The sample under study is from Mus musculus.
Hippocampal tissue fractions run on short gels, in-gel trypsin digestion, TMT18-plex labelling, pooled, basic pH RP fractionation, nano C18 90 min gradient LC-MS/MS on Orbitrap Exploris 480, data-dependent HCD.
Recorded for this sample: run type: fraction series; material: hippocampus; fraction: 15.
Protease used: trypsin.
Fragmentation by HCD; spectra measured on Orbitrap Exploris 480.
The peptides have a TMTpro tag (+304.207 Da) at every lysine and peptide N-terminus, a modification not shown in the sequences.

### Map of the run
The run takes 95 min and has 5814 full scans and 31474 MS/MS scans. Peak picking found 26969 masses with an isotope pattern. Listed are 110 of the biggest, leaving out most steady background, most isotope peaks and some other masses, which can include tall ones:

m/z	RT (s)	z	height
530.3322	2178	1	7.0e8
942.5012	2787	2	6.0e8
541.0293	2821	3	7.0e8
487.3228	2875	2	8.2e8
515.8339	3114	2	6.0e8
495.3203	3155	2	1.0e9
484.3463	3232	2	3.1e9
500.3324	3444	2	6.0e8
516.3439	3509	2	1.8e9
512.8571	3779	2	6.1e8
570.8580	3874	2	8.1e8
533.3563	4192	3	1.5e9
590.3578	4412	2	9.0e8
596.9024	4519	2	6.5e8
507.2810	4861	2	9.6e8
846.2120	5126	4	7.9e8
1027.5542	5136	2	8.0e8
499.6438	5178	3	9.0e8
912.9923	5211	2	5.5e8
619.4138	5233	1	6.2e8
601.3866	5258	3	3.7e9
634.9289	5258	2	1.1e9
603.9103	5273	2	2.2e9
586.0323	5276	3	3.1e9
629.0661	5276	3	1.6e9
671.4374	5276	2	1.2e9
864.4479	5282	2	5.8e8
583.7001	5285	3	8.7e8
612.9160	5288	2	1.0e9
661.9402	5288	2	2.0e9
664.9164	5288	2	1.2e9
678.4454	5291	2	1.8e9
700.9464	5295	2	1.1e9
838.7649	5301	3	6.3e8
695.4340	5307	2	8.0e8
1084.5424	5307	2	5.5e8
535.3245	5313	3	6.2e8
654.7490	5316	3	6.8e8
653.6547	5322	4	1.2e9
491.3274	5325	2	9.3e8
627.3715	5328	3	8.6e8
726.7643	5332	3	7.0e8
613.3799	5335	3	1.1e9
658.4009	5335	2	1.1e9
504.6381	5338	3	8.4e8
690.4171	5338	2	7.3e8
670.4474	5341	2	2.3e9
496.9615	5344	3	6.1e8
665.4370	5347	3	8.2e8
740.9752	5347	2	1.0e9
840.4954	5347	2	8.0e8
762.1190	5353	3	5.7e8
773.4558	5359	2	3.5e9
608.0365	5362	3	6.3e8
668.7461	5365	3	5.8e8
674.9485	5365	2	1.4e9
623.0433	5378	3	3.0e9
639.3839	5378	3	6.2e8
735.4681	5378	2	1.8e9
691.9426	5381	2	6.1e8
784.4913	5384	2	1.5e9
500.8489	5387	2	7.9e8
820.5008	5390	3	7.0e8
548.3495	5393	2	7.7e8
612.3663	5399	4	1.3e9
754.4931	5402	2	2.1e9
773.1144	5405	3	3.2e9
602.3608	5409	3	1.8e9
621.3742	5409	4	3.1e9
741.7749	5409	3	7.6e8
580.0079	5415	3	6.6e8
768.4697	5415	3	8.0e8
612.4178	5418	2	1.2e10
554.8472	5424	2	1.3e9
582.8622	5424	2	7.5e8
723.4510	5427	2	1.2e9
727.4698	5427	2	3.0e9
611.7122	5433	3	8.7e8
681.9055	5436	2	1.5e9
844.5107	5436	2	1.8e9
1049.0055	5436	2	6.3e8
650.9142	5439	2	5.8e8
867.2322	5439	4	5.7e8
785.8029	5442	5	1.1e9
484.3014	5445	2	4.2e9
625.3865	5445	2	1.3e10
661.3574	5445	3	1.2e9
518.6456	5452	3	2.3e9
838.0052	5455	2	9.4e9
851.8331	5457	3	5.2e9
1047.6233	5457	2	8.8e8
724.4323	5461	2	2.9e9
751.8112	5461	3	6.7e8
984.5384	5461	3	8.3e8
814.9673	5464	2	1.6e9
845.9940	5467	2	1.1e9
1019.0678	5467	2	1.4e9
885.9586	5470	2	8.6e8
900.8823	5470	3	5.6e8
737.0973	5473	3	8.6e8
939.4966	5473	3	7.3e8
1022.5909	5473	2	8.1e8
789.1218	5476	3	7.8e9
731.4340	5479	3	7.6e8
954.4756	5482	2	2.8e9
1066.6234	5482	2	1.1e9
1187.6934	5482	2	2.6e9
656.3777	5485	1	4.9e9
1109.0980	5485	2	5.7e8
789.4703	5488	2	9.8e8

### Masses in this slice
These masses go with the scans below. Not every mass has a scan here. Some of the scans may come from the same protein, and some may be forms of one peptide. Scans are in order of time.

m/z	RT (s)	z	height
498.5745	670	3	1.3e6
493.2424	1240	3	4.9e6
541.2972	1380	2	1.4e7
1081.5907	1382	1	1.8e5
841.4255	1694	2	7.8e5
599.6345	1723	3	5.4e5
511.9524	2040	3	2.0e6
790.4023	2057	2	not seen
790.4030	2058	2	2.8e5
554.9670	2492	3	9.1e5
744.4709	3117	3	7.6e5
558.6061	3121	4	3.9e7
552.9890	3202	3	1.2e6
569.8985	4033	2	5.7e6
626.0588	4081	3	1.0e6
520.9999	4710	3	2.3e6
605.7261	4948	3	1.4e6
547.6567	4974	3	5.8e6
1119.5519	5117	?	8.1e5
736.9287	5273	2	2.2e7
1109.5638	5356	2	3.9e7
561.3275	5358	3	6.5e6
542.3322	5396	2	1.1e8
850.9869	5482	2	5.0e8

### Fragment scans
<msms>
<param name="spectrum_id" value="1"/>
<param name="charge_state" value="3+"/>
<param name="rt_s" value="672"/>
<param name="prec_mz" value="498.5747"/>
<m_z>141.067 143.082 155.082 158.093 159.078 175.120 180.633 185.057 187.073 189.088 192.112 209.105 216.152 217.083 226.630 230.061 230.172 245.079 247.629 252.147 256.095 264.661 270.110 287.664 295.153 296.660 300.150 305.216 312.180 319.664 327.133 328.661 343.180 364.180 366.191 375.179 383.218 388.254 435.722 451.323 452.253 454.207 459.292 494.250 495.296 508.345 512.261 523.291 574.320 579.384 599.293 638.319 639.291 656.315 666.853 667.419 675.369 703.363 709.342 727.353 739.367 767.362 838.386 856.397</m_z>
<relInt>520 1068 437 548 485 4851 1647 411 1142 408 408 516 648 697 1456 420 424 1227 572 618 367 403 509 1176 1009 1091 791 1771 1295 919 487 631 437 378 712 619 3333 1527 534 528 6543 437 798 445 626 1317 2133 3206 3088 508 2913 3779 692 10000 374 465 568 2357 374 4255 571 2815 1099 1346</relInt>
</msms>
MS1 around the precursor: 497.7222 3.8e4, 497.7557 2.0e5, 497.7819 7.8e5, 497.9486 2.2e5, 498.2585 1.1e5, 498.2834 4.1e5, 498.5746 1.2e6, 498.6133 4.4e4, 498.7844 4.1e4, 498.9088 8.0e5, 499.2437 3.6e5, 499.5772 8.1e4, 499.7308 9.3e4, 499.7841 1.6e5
Matched peaks: 175.120 y1 +R, 312.180 y2 +H, 383.218 y3 +A, 192.112 y3++, 512.261 y4 +E, 599.293 y5 +S, 300.150 y5++, 656.315 y6 +G, 328.661 y6++, 727.353 y7 +A, 364.180 y7++, 856.397 y8 +E, 452.253 b1 +M[Oxidation], 523.291 b2 +A, 638.319 b3 +D, 767.362 b4 +E, 158.093 y1-NH3, 295.153 y2-NH3, 366.191 y3-NH3, 494.250 y4-H2O, 247.629 y4-H2O++, 639.291 y6-NH3, 709.342 y7-H2O, 459.292 b2-CH4SO, 574.320 b3-CH4SO, 703.363 b4-CH4SO, 495.296 a2, 739.367 a4, 159.078 AD-CO internal, 187.073 AD internal, 189.088 SE-CO internal, 209.105 AH internal, 217.083 SE internal, 245.079 DE internal, 305.216 intact tag
Assignment: M[Oxidation]ADEAGSEAHR, probability 99%

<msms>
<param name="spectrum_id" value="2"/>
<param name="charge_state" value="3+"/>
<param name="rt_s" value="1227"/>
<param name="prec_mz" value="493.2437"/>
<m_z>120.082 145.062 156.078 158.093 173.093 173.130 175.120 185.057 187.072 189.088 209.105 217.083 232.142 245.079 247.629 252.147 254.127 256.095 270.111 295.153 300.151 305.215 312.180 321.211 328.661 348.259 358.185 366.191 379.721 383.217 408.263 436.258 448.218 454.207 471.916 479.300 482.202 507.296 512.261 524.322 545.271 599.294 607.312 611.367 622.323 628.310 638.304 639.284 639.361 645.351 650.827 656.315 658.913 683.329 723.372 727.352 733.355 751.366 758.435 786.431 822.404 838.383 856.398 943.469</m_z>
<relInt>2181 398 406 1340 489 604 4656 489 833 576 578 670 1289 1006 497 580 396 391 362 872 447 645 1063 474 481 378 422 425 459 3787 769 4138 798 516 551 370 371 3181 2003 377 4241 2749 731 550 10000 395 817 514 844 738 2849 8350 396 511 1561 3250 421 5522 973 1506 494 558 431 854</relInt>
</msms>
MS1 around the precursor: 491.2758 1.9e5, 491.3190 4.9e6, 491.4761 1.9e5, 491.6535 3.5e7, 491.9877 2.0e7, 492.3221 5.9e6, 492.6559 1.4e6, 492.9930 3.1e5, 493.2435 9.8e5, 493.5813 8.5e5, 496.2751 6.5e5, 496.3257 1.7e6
Compared with scan 1, the neutral mass is about 15.99 Da lighter. The peaks in common include scan 1's y3, y4, y5, y5++, y6, y6++, y7 and y8. Moved by the same mass: that scan's b1 to 436.258, b2 to 507.296, b3 to 622.323, b4 to 751.366.
Matched peaks: 175.120 y1 +R, 312.180 y2 +H, 383.217 y3 +A, 512.261 y4 +E, 599.294 y5 +S, 300.151 y5++, 656.315 y6 +G, 328.661 y6++, 727.352 y7 +A, 856.398 y8 +E, 436.258 b1 +M, 507.296 b2 +A, 622.323 b3 +D, 751.366 b4 +E, 822.404 b5 +A, 158.093 y1-NH3, 295.153 y2-NH3, 366.191 y3-NH3, 247.629 y4-H2O++, 638.304 y6-H2O, 639.284 y6-NH3, 838.383 y8-H2O, 733.355 b4-H2O, 408.263 a1, 479.300 a2, 723.372 a4, 145.062 GS internal, 187.072 AD internal, 189.088 SE-CO internal, 209.105 AH internal, 217.083 SE internal, 245.079 DE internal, 305.215 intact tag
Assignment: MADEAGSEAHR, probability 99%

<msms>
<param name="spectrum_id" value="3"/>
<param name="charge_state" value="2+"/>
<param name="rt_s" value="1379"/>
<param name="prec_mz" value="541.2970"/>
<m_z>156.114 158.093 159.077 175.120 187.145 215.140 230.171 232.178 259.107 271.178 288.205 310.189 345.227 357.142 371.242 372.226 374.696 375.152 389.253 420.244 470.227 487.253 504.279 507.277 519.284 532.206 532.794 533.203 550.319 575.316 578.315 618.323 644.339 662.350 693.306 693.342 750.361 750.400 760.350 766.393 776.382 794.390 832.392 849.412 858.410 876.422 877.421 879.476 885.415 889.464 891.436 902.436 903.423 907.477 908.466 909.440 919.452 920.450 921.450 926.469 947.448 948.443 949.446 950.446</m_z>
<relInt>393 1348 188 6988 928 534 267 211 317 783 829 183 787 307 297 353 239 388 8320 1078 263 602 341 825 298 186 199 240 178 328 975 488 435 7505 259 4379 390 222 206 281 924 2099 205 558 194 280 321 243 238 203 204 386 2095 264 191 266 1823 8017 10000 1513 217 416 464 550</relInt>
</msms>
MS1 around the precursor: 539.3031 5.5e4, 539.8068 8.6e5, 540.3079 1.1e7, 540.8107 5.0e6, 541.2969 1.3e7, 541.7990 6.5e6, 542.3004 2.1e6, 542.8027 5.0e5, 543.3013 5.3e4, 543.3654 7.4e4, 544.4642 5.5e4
Matched peaks: 175.120 y1 +R, 288.205 y2 +L, 389.253 y3 +T, 504.279 y4 +D, 575.316 y5 +A, 662.350 y6 +S, 420.244 b1 +D, 507.277 b2 +S, 578.315 b3 +A, 693.342 b4 +D, 794.390 b5 +T, 907.477 b6 +L, 158.093 y1-NH3, 271.178 y2-NH3, 371.242 y3-H2O, 372.226 y3-NH3, 487.253 y4-NH3, 644.339 y6-H2O, 776.382 b5-H2O, 889.464 b6-H2O, 550.319 a3, 766.393 a5, 879.476 a6, 159.077 SA internal, 187.145 TL-CO internal, 215.140 TL internal, 375.152 SADT internal
Assignment: DSADTLR, probability 99%

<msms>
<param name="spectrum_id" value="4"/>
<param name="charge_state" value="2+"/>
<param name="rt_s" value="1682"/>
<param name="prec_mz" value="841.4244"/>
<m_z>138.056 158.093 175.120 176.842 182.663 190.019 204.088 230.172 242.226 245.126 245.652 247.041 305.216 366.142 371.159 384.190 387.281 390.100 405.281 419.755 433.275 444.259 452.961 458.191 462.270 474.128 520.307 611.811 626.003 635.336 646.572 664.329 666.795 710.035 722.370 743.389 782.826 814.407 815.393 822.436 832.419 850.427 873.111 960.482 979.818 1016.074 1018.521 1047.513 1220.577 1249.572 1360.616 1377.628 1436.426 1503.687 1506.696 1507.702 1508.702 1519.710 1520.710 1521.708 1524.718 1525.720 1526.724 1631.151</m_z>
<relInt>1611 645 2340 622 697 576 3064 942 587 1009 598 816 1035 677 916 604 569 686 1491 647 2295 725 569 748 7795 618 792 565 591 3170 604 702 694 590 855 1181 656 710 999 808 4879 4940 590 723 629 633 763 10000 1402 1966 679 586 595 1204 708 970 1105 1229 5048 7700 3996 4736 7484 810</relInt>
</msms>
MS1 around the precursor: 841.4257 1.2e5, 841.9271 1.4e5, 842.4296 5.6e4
Matched peaks: 175.120 y1 +R, 462.270 y4 +SLS, 664.329 y6 +SD, 832.419 y8 +PA, 960.482 y9 +Q, 1047.513 y10 +S, 1249.572 y12 +SD, 433.275 b1 +Q, 520.307 b2 +S, 635.336 b3 +D, 722.370 b4 +S, 850.427 b5 +Q, 1018.521 b7 +PA, 1220.577 b9 +SD, 158.093 y1-NH3, 245.126 y2-NH3, 444.259 y4-H2O, 814.407 y8-H2O, 815.393 y8-NH3, 405.281 a1, 822.436 a5, 371.159 PASD internal, 384.190 SQPA internal, 458.191 PASDS internal, 305.216 intact tag
Assignment: QSDSQPASDSLSR, probability 99%

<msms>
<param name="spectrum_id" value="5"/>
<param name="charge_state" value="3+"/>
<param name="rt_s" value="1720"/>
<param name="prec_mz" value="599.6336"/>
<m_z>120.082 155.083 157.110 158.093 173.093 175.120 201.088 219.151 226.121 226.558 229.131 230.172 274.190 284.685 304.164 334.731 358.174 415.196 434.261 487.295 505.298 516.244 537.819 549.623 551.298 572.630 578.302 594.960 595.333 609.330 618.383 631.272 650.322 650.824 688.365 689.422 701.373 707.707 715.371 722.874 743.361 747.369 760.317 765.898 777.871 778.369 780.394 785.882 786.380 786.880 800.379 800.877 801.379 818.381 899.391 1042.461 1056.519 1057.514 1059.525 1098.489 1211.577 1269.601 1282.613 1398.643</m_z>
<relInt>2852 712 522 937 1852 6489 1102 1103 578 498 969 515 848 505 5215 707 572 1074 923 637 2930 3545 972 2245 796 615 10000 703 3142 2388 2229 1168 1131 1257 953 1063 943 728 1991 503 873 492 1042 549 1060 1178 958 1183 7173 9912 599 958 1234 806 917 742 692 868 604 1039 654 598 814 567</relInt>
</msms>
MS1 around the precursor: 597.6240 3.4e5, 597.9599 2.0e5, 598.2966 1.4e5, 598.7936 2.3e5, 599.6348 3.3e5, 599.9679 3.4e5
Matched peaks: 175.120 y1 +R, 304.164 y2 +E, 434.261 b1 +E, 505.298 b2 +A, 618.383 b3 +L, 689.422 b4 +A, 487.295 b6++ +QR, 609.330 b8++ +ED, 747.369 b10++ +M[Oxidation]E, 157.110 y1-H2O, 158.093 y1-NH3, 415.196 y3-H2O, 516.244 y4-CH4SO, 631.272 y5-CH4SO, 760.317 y6-CH4SO, 578.302 p-CH4SO+++
Assignment: EALAQREDM[Oxidation]EER, probability 99%

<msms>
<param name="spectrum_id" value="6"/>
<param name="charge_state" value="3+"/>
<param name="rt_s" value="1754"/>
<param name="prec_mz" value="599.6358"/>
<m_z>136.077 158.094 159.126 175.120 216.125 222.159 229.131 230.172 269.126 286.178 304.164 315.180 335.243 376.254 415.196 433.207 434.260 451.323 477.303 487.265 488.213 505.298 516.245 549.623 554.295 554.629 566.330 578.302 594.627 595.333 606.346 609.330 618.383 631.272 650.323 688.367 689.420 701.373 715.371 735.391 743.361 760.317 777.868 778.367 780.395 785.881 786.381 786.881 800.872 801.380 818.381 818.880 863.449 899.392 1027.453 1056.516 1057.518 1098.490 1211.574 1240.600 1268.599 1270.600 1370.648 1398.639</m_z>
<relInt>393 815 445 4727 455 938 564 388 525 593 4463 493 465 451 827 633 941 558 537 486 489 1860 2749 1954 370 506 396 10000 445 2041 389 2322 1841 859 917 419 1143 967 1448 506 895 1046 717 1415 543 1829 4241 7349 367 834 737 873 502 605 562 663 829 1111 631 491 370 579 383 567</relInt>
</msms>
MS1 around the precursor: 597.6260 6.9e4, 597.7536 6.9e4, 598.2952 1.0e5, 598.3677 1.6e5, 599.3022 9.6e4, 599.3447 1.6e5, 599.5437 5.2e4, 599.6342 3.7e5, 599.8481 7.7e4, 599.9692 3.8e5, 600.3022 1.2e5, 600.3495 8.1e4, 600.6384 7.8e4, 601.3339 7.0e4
The same precursor as scan 5. Shared peaks include that scan's b1, b2, b3, b4, b8++, y1 and y2.
Matched peaks: 175.120 y1 +R, 304.164 y2 +E, 433.207 y3 +E, 434.260 b1 +E, 505.298 b2 +A, 618.383 b3 +L, 689.420 b4 +A, 609.330 b8++, 158.094 y1-NH3, 415.196 y3-H2O, 516.245 y4-CH4SO, 631.272 y5-CH4SO, 760.317 y6-CH4SO, 477.303 a2, 578.302 p-CH4SO+++
Assignment: EALAQREDM[Oxidation]EER, probability 99%

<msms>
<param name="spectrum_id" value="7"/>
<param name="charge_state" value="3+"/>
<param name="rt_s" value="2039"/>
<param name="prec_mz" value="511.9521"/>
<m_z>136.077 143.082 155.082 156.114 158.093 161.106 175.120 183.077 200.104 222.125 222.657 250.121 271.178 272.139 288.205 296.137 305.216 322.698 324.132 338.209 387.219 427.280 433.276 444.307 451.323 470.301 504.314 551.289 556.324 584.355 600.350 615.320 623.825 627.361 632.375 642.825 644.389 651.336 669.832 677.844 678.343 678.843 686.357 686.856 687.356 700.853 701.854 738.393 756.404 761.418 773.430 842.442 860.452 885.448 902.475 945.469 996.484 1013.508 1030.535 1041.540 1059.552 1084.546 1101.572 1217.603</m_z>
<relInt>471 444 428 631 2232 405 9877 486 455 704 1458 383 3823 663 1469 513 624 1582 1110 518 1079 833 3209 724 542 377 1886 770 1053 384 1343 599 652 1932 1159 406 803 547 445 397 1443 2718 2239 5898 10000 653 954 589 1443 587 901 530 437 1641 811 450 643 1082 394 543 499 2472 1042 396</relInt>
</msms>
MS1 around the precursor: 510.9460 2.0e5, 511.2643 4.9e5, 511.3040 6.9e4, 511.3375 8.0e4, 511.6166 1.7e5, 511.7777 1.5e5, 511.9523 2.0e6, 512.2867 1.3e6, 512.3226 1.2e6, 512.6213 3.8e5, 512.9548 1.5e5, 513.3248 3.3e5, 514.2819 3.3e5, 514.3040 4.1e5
Matched peaks: 175.120 y1 +R, 288.205 y2 +L, 444.307 y3 +R, 222.657 y3++, 644.389 y5 +AE, 322.698 y5++, 773.430 y6 +E, 387.219 y6++, 902.475 y7 +E, 1030.535 y8 +Q, 1101.572 y9 +A, 551.289 y9++, 433.276 b1 +Q, 504.314 b2 +A, 632.375 b3 +Q, 761.418 b4 +E, 623.825 b8++, 158.093 y1-NH3, 271.178 y2-NH3, 427.280 y3-NH3, 556.324 y4-NH3, 627.361 y5-NH3, 756.404 y6-NH3, 885.448 y7-NH3, 1013.508 y8-NH3, 1084.546 y9-NH3, 200.104 AQ internal, 305.216 intact tag
Assignment: QAQEEAERLR, probability 99%

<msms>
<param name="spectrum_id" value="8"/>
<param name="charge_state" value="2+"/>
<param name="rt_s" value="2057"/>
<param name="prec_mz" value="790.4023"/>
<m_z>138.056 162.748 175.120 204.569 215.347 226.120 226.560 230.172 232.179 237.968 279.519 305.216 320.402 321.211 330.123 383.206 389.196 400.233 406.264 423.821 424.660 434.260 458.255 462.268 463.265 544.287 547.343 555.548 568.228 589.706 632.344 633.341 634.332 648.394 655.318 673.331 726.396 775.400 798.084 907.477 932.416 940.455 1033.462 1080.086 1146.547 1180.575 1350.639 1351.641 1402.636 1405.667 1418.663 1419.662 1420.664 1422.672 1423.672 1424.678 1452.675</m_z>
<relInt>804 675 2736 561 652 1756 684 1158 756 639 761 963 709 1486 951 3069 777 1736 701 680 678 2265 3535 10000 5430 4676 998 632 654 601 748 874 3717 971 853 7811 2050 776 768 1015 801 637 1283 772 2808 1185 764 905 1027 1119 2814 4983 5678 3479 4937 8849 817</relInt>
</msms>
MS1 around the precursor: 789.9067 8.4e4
Matched peaks: 175.120 y1 +R, 400.233 y3 +PQ, 544.287 y5 +GS, 673.331 y6 +E, 932.416 y9 +SGD, 1033.462 y10 +T, 1146.547 y11 +L, 434.260 b1 +E, 547.343 b2 +L, 648.394 b3 +T, 907.477 b6 +SGD, 1180.575 b9 +EGS, 383.206 y3-NH3, 655.318 y6-H2O, 406.264 a1, 305.216 intact tag
Assignment: ELTSGDEGSPQR, probability 99%

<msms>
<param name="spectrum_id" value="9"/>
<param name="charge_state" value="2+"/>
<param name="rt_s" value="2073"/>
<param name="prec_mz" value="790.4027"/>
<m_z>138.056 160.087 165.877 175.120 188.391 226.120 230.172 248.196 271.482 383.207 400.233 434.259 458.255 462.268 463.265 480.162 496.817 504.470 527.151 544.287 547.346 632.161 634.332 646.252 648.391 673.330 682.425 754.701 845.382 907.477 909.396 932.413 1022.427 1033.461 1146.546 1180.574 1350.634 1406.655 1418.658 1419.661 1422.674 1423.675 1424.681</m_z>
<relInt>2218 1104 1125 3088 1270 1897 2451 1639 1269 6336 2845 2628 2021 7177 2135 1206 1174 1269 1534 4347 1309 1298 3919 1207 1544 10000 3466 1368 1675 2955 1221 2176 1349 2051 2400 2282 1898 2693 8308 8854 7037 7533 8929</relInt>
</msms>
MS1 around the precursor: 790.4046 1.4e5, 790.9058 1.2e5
The same precursor as scan 8 and at about the same time. The peaks in common include scan 8's b9, y1, y3, y5, y6, y9, y10 and y11.
Matched peaks: 175.120 y1 +R, 400.233 y3 +PQ, 544.287 y5 +GS, 673.330 y6 +E, 845.382 y8 +GD, 932.413 y9 +S, 1033.461 y10 +T, 1146.546 y11 +L, 434.259 b1 +E, 547.346 b2 +L, 648.391 b3 +T, 907.477 b6 +SGD, 1180.574 b9 +EGS, 383.207 y3-NH3
Assignment: ELTSGDEGSPQR, probability 99%

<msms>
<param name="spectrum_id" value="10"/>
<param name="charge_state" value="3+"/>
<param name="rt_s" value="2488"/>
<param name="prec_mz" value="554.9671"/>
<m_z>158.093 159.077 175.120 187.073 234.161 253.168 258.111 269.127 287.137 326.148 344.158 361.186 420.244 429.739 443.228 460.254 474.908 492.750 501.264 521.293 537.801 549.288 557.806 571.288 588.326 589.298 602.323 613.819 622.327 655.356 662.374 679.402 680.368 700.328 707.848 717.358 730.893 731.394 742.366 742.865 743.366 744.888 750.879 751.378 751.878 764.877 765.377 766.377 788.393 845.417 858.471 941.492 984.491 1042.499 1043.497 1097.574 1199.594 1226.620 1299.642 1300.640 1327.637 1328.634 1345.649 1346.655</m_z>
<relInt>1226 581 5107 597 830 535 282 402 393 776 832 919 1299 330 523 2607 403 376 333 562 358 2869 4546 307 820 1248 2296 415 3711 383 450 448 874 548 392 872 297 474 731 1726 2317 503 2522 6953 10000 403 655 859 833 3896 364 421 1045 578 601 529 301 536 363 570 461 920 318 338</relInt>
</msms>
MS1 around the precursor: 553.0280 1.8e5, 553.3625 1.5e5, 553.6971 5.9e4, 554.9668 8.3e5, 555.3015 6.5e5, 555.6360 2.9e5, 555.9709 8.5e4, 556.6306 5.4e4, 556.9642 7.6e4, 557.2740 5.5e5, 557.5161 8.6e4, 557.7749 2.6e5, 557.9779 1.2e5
Matched peaks: 175.120 y1 +R, 361.186 y3 +GE, 460.254 y4 +V, 589.298 y5 +E, 717.358 y6 +Q, 788.393 y7 +A, 845.417 y8 +G, 501.264 y9++ +R, 557.806 y10++ +L, 622.327 y11++ +E, 420.244 b1 +D, 549.288 b2 +E, 662.374 b3 +L, 537.801 b7++, 602.323 b8++ +E, 680.368 b10++ +VG, 744.888 b11++ +E, 158.093 y1-NH3, 287.137 y2-NH3, 344.158 y3-NH3, 443.228 y4-NH3, 571.288 y5-H2O, 700.328 y6-NH3, 984.491 y9-NH3, 492.750 y9-NH3++, 1097.574 y10-NH3, 1226.620 y11-NH3, 613.819 y11-NH3++, 858.471 b5-NH3, 429.739 b5-NH3++, 521.293 a2, 159.077 GE-CO internal, 187.073 GE internal, 258.111 QE internal
Assignment: DELRGAQEVGER, probability 99%

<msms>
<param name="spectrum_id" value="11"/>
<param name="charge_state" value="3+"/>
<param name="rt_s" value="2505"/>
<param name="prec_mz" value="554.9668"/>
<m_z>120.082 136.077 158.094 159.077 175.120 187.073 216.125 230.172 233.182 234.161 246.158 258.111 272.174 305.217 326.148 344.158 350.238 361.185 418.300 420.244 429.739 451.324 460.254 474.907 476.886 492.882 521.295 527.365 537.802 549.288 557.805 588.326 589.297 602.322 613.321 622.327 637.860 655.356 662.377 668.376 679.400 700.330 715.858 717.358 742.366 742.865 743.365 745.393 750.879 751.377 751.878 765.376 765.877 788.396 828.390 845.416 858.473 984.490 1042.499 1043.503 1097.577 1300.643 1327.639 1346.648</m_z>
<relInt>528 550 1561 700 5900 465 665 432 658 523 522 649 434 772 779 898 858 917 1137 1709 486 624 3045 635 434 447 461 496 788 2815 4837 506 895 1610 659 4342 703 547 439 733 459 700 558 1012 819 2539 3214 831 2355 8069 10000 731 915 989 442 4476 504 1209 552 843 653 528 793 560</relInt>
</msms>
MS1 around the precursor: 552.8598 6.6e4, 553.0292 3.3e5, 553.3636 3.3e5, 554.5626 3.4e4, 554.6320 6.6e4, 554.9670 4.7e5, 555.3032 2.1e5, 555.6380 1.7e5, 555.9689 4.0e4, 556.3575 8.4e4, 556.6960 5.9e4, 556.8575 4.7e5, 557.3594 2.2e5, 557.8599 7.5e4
The same precursor as scan 10 and at about the same time. Recurring here: that scan's y3, y4, y5, y6, y7, y8, y10++ and y11++.
Matched peaks: 175.120 y1 +R, 361.185 y3 +GE, 460.254 y4 +V, 589.297 y5 +E, 717.358 y6 +Q, 788.396 y7 +A, 845.416 y8 +G, 557.805 y10++ +LR, 622.327 y11++ +E, 420.244 b1 +D, 549.288 b2 +E, 662.377 b3 +L, 537.802 b7++, 602.322 b8++ +E, 158.094 y1-NH3, 344.158 y3-NH3, 700.330 y6-NH3, 828.390 y8-NH3, 984.490 y9-NH3, 1097.577 y10-NH3, 613.321 y11-H2O++, 858.473 b5-NH3, 429.739 b5-NH3++, 521.295 a2, 159.077 GE-CO internal, 187.073 GE internal, 258.111 QE internal, 305.217 intact tag
Assignment: DELRGAQEVGER, probability 99%

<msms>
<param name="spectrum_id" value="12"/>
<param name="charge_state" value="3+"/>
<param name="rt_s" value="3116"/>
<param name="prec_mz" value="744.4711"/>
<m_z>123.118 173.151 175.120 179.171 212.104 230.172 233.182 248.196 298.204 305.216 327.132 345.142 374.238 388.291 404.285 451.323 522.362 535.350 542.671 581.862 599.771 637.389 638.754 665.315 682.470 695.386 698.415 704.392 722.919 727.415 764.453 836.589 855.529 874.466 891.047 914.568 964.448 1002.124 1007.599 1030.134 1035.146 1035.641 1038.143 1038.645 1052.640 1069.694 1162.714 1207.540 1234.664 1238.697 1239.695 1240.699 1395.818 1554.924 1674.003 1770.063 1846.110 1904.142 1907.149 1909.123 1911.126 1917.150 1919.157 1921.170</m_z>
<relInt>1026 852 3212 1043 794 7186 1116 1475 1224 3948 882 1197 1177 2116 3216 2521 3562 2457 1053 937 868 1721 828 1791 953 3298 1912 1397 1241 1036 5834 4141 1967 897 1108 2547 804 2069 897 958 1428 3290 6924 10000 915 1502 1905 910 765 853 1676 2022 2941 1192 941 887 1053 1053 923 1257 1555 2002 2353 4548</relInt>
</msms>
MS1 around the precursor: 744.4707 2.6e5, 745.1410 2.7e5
Matched peaks: 451.323 y1 +K, 522.362 y2 +A, 637.389 y3 +D, 1069.694 y4 +K, 535.350 y4++, 1395.818 y7 +PND, 698.415 y7++, 914.568 y8++ +K, 404.285 b1 +V, 836.589 b2 +K, 1162.714 b5 +PND, 581.862 b5++, 855.529 b7++ +KD, 891.047 b8++ +A, 327.132 PND internal, 874.466 PNDKD internal, 305.216 intact tag
Assignment: VKPNDKDAK, probability 99%

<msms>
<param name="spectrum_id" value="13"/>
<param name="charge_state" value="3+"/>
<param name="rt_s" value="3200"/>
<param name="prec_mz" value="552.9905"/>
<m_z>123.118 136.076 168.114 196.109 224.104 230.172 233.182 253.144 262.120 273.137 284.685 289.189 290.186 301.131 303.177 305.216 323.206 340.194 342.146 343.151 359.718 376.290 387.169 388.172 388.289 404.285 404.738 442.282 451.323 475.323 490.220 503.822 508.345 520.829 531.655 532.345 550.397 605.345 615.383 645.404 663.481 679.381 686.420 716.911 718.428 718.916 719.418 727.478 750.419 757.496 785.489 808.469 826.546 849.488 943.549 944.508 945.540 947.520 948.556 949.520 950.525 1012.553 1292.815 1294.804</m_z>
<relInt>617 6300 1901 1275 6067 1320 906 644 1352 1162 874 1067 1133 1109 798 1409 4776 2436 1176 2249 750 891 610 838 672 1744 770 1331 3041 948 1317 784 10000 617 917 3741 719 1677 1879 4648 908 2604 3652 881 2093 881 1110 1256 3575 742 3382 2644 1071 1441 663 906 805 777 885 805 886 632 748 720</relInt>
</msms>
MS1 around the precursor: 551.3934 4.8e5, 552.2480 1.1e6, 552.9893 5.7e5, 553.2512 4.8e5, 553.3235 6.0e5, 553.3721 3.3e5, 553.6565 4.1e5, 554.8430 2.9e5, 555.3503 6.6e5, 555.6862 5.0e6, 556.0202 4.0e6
Matched peaks: 451.323 y1 +K, 508.345 y2 +G, 645.404 y3 +H, 323.206 y3++, 808.469 y4 +Y, 404.738 y4++, 404.285 b1 +V, 475.323 b2 +A, 532.345 b3 +G, 679.381 b4 +M[Oxidation], 750.419 b5 +A, 849.488 b6 +V, 1012.553 b7 +Y, 615.383 b4-CH4SO, 686.420 b5-CH4SO, 785.489 b6-CH4SO, 948.556 b7-CH4SO, 376.290 a1, 531.655 p-CH4SO+++, 273.137 YH-CO internal, 301.131 YH internal, 136.076 Imm-Y, 305.216 intact tag
Assignment: VAGM[Oxidation]AVYHGK, probability 99%

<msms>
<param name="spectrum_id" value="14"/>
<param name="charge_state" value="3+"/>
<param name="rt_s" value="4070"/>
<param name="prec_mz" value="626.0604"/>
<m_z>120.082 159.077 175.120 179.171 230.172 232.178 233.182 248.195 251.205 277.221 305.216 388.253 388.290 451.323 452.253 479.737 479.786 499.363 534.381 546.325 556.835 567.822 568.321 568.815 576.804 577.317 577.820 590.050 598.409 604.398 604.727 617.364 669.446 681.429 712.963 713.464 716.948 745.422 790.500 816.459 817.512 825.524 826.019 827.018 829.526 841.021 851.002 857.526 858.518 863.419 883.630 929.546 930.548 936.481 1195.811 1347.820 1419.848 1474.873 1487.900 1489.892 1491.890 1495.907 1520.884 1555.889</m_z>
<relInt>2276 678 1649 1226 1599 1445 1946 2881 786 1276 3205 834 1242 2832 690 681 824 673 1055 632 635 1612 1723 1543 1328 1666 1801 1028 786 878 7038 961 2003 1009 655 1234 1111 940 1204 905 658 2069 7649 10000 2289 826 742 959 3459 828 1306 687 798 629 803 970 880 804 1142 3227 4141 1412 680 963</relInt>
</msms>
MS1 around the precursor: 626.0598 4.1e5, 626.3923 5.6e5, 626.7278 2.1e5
Matched peaks: 451.323 y1 +K, 883.630 y2 +K, 534.381 y4++ +AL, 1195.811 y5 +Q, 598.409 y5++, 669.446 y7++ +AA, 712.963 y8++ +S, 452.253 b1 +M[Oxidation], 546.325 b3-CH4SO, 617.364 b4-CH4SO, 745.422 b5-CH4SO, 816.459 b6-CH4SO, 929.546 b7-CH4SO, 604.727 p-CH4SO+++, 305.216 intact tag, 930.548 b7-CH4SO iso1
Assignment: M[Oxidation]SAAQALKK, probability 90%

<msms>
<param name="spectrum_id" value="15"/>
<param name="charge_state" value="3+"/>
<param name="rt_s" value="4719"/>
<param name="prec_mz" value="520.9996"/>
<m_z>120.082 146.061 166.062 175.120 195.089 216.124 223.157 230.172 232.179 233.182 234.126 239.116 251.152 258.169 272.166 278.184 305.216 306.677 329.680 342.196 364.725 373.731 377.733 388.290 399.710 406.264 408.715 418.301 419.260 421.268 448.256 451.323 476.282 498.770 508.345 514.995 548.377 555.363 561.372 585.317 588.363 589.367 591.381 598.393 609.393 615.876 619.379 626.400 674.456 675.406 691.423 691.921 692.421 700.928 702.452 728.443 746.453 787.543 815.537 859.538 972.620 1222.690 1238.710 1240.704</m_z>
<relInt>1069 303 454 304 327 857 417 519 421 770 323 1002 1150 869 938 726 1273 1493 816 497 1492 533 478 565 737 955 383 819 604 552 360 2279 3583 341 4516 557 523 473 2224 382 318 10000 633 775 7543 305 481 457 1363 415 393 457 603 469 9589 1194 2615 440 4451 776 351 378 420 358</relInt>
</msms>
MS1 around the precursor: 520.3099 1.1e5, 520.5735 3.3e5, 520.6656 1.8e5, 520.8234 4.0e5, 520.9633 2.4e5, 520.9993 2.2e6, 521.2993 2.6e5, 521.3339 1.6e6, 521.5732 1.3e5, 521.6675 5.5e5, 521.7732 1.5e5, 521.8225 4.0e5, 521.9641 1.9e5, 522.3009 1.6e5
Matched peaks: 451.323 y1 +K, 508.345 y2 +G, 609.393 y3 +T, 746.453 y4 +H, 373.731 y4++, 859.538 y5 +L, 972.620 y6 +I, 419.260 b1 +N, 476.282 b2 +G, 589.367 b3 +L, 702.452 b4 +I, 815.537 b5 +L, 591.381 y3-H2O, 728.443 y4-H2O, 364.725 y4-H2O++, 421.268 y5-H2O++, 561.372 a3, 674.456 a4, 787.543 a5, 514.995 p-H2O+++, 223.157 LH-CO internal, 239.116 HT internal, 251.152 LH internal, 305.216 intact tag
Assignment: NGLILHTGK, probability 99%

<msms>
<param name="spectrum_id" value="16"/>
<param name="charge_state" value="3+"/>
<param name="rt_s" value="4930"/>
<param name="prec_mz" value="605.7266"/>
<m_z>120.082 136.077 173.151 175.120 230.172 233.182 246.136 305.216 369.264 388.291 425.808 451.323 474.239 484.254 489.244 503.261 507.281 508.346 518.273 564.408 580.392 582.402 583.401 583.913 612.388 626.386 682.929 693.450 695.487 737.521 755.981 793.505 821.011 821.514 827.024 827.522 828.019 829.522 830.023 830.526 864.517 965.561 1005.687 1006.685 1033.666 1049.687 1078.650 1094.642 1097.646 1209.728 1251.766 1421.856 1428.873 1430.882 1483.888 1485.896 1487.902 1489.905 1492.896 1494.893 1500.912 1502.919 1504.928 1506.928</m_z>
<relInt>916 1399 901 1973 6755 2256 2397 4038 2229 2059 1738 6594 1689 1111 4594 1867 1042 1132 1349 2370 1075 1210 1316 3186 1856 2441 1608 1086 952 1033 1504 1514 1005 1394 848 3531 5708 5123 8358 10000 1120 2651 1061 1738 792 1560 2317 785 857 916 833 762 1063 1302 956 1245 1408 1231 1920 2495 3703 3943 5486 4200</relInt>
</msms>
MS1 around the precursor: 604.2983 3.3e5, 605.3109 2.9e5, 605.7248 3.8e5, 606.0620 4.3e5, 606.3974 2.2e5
Matched peaks: 451.323 y1 +K, 564.408 y2 +L, 693.450 y3 +E, 864.517 y5 +GN, 965.561 y6 +T, 1078.650 y7 +I, 737.521 b1 +K, 369.264 b1++, 425.808 b2++ +I, 1251.766 b6, 626.386 b6++, 682.929 b7++ +L, 305.216 intact tag
Assignment: KITGNELK, probability 99%

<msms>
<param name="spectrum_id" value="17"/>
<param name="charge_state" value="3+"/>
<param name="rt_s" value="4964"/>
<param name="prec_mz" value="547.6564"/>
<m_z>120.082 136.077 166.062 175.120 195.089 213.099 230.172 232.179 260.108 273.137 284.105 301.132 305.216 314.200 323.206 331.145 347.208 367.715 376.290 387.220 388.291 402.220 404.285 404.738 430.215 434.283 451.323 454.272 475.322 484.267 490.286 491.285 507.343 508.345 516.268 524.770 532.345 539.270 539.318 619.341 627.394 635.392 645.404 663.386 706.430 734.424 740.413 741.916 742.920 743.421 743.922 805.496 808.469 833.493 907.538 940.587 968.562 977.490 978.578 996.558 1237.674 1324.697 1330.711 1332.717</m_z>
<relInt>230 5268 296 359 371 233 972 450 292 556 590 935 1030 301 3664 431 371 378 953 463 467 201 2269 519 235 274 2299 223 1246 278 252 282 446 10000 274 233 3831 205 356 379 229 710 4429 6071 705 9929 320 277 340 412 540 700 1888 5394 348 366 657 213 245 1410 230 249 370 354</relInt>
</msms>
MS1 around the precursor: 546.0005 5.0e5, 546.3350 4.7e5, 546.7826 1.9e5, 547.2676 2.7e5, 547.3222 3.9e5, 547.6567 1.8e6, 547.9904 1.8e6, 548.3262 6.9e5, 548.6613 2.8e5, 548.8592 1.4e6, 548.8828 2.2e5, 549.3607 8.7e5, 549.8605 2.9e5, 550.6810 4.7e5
Compared with scan 13, the neutral mass is about 16.00 Da lighter. Shared peaks include scan 13's b2, b3, y1, y2, y3, y3++, y4 and y4++. Shifted by that mass: that scan's b4 to 663.386, b5 to 734.424, b6 to 833.493, b7 to 996.558.
Matched peaks: 451.323 y1 +K, 508.345 y2 +G, 645.404 y3 +H, 323.206 y3++, 808.469 y4 +Y, 404.738 y4++, 907.538 y5 +V, 454.272 y5++, 978.578 y6 +A, 1237.674 y9 +AGM, 619.341 y9++, 404.285 b1 +V, 475.322 b2 +A, 532.345 b3 +G, 663.386 b4 +M, 734.424 b5 +A, 833.493 b6 +V, 996.558 b7 +Y, 627.394 y3-H2O, 376.290 a1, 635.392 a4, 706.430 a5, 805.496 a6, 968.562 a7, 195.089 HG internal, 260.108 AGM internal, 273.137 YH-CO internal, 301.132 YH internal, 331.145 AGMA internal, 136.077 Imm-Y, 305.216 intact tag
Assignment: VAGMAVYHGK, probability 99%

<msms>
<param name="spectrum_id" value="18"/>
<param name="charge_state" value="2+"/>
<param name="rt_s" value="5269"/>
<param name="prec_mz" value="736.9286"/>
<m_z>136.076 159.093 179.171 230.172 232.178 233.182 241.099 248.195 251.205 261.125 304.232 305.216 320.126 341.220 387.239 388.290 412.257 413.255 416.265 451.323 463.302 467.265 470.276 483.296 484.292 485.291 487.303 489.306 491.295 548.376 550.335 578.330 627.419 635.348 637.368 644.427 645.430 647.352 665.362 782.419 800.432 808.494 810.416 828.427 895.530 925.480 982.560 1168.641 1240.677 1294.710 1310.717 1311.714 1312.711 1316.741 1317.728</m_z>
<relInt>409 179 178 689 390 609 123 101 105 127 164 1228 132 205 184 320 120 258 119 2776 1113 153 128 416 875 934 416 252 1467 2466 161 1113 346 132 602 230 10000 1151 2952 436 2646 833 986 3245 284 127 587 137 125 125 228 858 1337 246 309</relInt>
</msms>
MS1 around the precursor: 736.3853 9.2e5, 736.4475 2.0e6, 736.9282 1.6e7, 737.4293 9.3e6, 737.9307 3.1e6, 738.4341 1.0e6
Matched peaks: 451.323 y1 +K, 548.376 y2 +P, 645.430 y3 +P, 808.494 y4 +Y, 895.530 y5 +S, 982.560 y6 +S, 491.295 b1 +W, 578.330 b2 +S, 665.362 b3 +S, 828.427 b4 +Y, 925.480 b5 +P, 627.419 y3-H2O, 647.352 b3-H2O, 810.416 b4-H2O, 463.302 a1, 550.335 a2, 637.368 a3, 800.432 a4, 261.125 YP internal, 136.076 Imm-Y, 159.093 Imm-W, 305.216 intact tag
Assignment: WSSYPPK, probability 99%

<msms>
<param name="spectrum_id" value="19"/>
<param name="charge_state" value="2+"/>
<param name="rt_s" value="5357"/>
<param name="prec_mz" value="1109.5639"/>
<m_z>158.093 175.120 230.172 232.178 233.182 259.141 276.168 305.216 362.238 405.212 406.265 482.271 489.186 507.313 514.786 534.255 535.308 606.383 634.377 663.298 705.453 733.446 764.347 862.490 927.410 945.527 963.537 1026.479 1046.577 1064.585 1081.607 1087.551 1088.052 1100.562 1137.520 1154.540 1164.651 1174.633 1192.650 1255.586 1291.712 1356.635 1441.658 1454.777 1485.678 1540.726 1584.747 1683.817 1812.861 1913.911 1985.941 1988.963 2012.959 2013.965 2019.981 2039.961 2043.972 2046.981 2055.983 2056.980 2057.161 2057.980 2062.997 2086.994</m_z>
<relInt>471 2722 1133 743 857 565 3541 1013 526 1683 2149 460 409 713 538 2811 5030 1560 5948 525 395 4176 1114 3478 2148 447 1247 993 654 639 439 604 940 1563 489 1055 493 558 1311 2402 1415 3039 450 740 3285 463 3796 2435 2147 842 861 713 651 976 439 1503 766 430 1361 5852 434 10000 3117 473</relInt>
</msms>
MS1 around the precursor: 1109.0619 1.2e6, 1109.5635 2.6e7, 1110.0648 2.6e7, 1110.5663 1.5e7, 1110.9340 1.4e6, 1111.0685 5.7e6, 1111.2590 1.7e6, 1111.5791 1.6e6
Matched peaks: 175.120 y1 +R, 276.168 y2 +T, 405.212 y3 +E, 534.255 y4 +E, 663.298 y5 +E, 764.347 y6 +T, 927.410 y7 +Y, 1026.479 y8 +V, 1154.540 y9 +Q, 1255.586 y10 +T, 1356.635 y11 +T, 1485.678 y12 +E, 1584.747 y13 +V, 1683.817 y14 +V, 1812.861 y15 +E, 406.265 b1 +T, 535.308 b2 +E, 634.377 b3 +V, 733.446 b4 +V, 862.490 b5 +E, 963.537 b6 +T, 1064.585 b7 +T, 1192.650 b8 +Q, 1291.712 b9 +V, 1454.777 b10 +Y, 158.093 y1-NH3, 259.141 y2-NH3, 1137.520 y9-NH3, 945.527 b6-H2O, 1046.577 b7-H2O, 1174.633 b8-H2O, 507.313 a2, 606.383 a3, 705.453 a4, 1164.651 a8, 1100.562 p-H2O++, 489.186 TEEE internal, 305.216 intact tag
Assignment: TEVVETTQVYTEEETR, probability 99%

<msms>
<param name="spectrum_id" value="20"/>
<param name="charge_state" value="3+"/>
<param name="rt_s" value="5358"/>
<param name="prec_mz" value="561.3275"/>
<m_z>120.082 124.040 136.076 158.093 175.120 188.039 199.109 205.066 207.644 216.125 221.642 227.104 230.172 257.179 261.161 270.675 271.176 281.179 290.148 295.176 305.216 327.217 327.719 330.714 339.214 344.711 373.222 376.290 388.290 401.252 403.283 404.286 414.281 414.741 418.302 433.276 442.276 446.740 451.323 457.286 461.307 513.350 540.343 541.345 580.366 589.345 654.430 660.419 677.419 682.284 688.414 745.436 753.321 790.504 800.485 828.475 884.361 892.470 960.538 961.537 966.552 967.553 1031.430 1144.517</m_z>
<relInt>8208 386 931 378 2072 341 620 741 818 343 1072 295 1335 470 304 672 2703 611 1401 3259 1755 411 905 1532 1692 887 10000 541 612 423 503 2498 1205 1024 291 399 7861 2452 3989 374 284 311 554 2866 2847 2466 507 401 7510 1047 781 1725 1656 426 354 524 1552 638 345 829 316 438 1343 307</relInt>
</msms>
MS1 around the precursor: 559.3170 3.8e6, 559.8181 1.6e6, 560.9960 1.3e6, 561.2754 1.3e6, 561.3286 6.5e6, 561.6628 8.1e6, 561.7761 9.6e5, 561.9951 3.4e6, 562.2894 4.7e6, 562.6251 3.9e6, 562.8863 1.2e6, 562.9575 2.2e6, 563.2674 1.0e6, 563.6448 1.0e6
Matched peaks: 451.323 y1 +K, 580.366 y2 +E, 677.419 y3 +P, 339.214 y3++, 790.504 y4 +L, 442.276 b1 +H, 221.642 b1++, 589.345 b2 +F, 295.176 b2++, 688.414 b3 +V, 344.711 b3++, 745.436 b4 +G, 373.222 b4++, 892.470 b5 +M[Oxidation], 446.740 b5++, 828.475 b5-CH4SO, 414.281 a1, 660.419 a3, 199.109 PE-CO internal, 205.066 GM[Oxidation] internal, 227.104 PE internal, 120.082 Imm-F, 305.216 intact tag
Assignment: HFVGM[Oxidation]LPEK, probability 99%

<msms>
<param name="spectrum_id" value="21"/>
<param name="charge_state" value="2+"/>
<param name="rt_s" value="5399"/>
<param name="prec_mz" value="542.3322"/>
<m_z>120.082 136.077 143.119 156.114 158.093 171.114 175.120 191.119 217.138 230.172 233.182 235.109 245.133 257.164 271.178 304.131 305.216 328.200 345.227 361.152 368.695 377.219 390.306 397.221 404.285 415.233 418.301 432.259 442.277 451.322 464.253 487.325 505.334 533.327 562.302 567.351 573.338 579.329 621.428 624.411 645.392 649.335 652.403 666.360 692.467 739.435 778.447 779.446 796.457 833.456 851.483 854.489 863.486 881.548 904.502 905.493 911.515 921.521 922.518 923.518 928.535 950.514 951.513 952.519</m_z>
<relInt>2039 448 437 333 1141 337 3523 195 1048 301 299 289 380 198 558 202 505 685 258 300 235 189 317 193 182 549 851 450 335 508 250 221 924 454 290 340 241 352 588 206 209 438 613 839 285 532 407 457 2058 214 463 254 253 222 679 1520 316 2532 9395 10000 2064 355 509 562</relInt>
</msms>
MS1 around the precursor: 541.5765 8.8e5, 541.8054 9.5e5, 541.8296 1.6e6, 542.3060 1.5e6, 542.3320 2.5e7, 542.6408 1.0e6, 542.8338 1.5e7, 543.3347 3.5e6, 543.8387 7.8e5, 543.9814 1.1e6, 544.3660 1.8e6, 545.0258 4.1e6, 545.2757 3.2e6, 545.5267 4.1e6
Matched peaks: 175.120 y1 +R, 345.227 y3 +GL, 432.259 y4 +S, 579.329 y5 +F, 666.360 y6 +S, 418.301 b1 +L, 505.334 b2 +S, 652.403 b3 +F, 739.435 b4 +S, 796.457 b5 +G, 158.093 y1-NH3, 271.178 y2-NH3, 328.200 y3-NH3, 415.233 y4-NH3, 562.302 y5-NH3, 649.335 y6-NH3, 487.325 b2-H2O, 778.447 b5-H2O, 390.306 a1, 624.411 a3, 533.327 p-H2O++, 120.082 Imm-F, 305.216 intact tag
Assignment: LSFSGLR, probability 99%

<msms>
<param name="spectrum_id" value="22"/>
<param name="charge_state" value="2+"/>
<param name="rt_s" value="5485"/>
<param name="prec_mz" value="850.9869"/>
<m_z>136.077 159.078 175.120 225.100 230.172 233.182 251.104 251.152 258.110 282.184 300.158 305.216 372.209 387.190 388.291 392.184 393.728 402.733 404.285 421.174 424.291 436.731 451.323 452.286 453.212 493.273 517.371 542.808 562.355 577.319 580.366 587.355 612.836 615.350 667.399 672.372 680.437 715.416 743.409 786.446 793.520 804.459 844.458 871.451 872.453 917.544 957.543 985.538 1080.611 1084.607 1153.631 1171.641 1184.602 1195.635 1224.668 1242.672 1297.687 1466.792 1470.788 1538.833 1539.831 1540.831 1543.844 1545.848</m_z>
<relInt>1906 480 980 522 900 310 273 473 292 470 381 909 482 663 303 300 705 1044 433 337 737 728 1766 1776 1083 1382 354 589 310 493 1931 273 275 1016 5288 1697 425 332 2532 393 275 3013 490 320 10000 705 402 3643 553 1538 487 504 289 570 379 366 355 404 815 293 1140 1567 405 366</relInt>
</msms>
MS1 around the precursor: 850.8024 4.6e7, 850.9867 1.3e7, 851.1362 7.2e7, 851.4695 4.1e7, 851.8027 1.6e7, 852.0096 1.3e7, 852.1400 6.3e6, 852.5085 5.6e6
Matched peaks: 175.120 y1 +R, 453.212 y3 +YD, 1184.602 y9, 1297.687 y10 +L, 404.285 b1 +V, 517.371 b2 +L, 680.437 b3 +Y, 793.520 b4 +L, 136.077 Imm-Y, 305.216 intact tag
Assignment: VLYLQVLDYDR, probability 90%

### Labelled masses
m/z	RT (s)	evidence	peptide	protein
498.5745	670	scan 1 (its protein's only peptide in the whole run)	M[Oxidation]ADEAGSEAHR	Fga (rests on one peptide)
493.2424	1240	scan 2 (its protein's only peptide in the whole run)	MADEAGSEAHR	Fga (rests on one peptide)
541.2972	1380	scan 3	DSADTLR	Nrxn3 (or a close relative)
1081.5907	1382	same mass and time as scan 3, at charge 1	DSADTLR	Nrxn3 (or a close relative)
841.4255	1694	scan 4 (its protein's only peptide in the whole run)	QSDSQPASDSLSR	Plekha1 (rests on one peptide)
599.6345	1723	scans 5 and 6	EALAQREDM[Oxidation]EER	Ppfia3
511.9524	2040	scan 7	QAQEEAERLR	Plec
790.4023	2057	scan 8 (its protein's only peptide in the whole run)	ELTSGDEGSPQR	Map3k9 (rests on one peptide)
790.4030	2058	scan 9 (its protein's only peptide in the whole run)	ELTSGDEGSPQR	Map3k9 (rests on one peptide)
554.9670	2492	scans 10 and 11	DELRGAQEVGER	Plec
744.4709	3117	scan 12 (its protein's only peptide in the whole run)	VKPNDKDAK	Ppp5c (rests on one peptide)
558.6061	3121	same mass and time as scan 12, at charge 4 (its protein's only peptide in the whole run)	VKPNDKDAK	Ppp5c (rests on one peptide)
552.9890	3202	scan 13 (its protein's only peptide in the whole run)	VAGM[Oxidation]AVYHGK	Nedd4 (rests on one peptide)
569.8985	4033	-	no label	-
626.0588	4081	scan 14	M[Oxidation]SAAQALKK	Plec
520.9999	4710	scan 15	NGLILHTGK	Nrxn3
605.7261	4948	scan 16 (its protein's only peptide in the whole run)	KITGNELK	Hdhd5 (rests on one peptide)
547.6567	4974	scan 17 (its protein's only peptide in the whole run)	VAGMAVYHGK	Nedd4 (rests on one peptide)
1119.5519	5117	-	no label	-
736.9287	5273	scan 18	WSSYPPK	Syt7 (or a close relative)
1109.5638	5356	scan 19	TEVVETTQVYTEEETR	Plec
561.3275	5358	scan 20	HFVGM[Oxidation]LPEK	Dstn
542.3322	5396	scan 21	LSFSGLR	Plec (or a close relative)
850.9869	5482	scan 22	VLYLQVLDYDR	Syt7 (or a close relative)

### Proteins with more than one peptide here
- Scans 3 and 15: 2 peptides of Neurexin-3 (Nrxn3, Q6P9K9). These scans cover residues 293-301 and 729-735 of its 1571 residues. 1 of the peptides could also come from a close relative.
- Scans 7, 10, 11, 14, 19 and 21: 5 peptides of Plectin (Plec, Q9QXS1). These scans cover residues 1296-1307, 1636-1645, 3447-3453, 3693-3708 and 4512-4520 of its 4691 residues. 1 of the peptides could also come from a close relative.
- Scans 18 and 22: 2 peptides of Isoform 3 of Synaptotagmin-7 (Syt7, Q9R0N7-3). These scans cover residues 90-96 and 262-272 of its 447 residues. Each could also come from a close relative.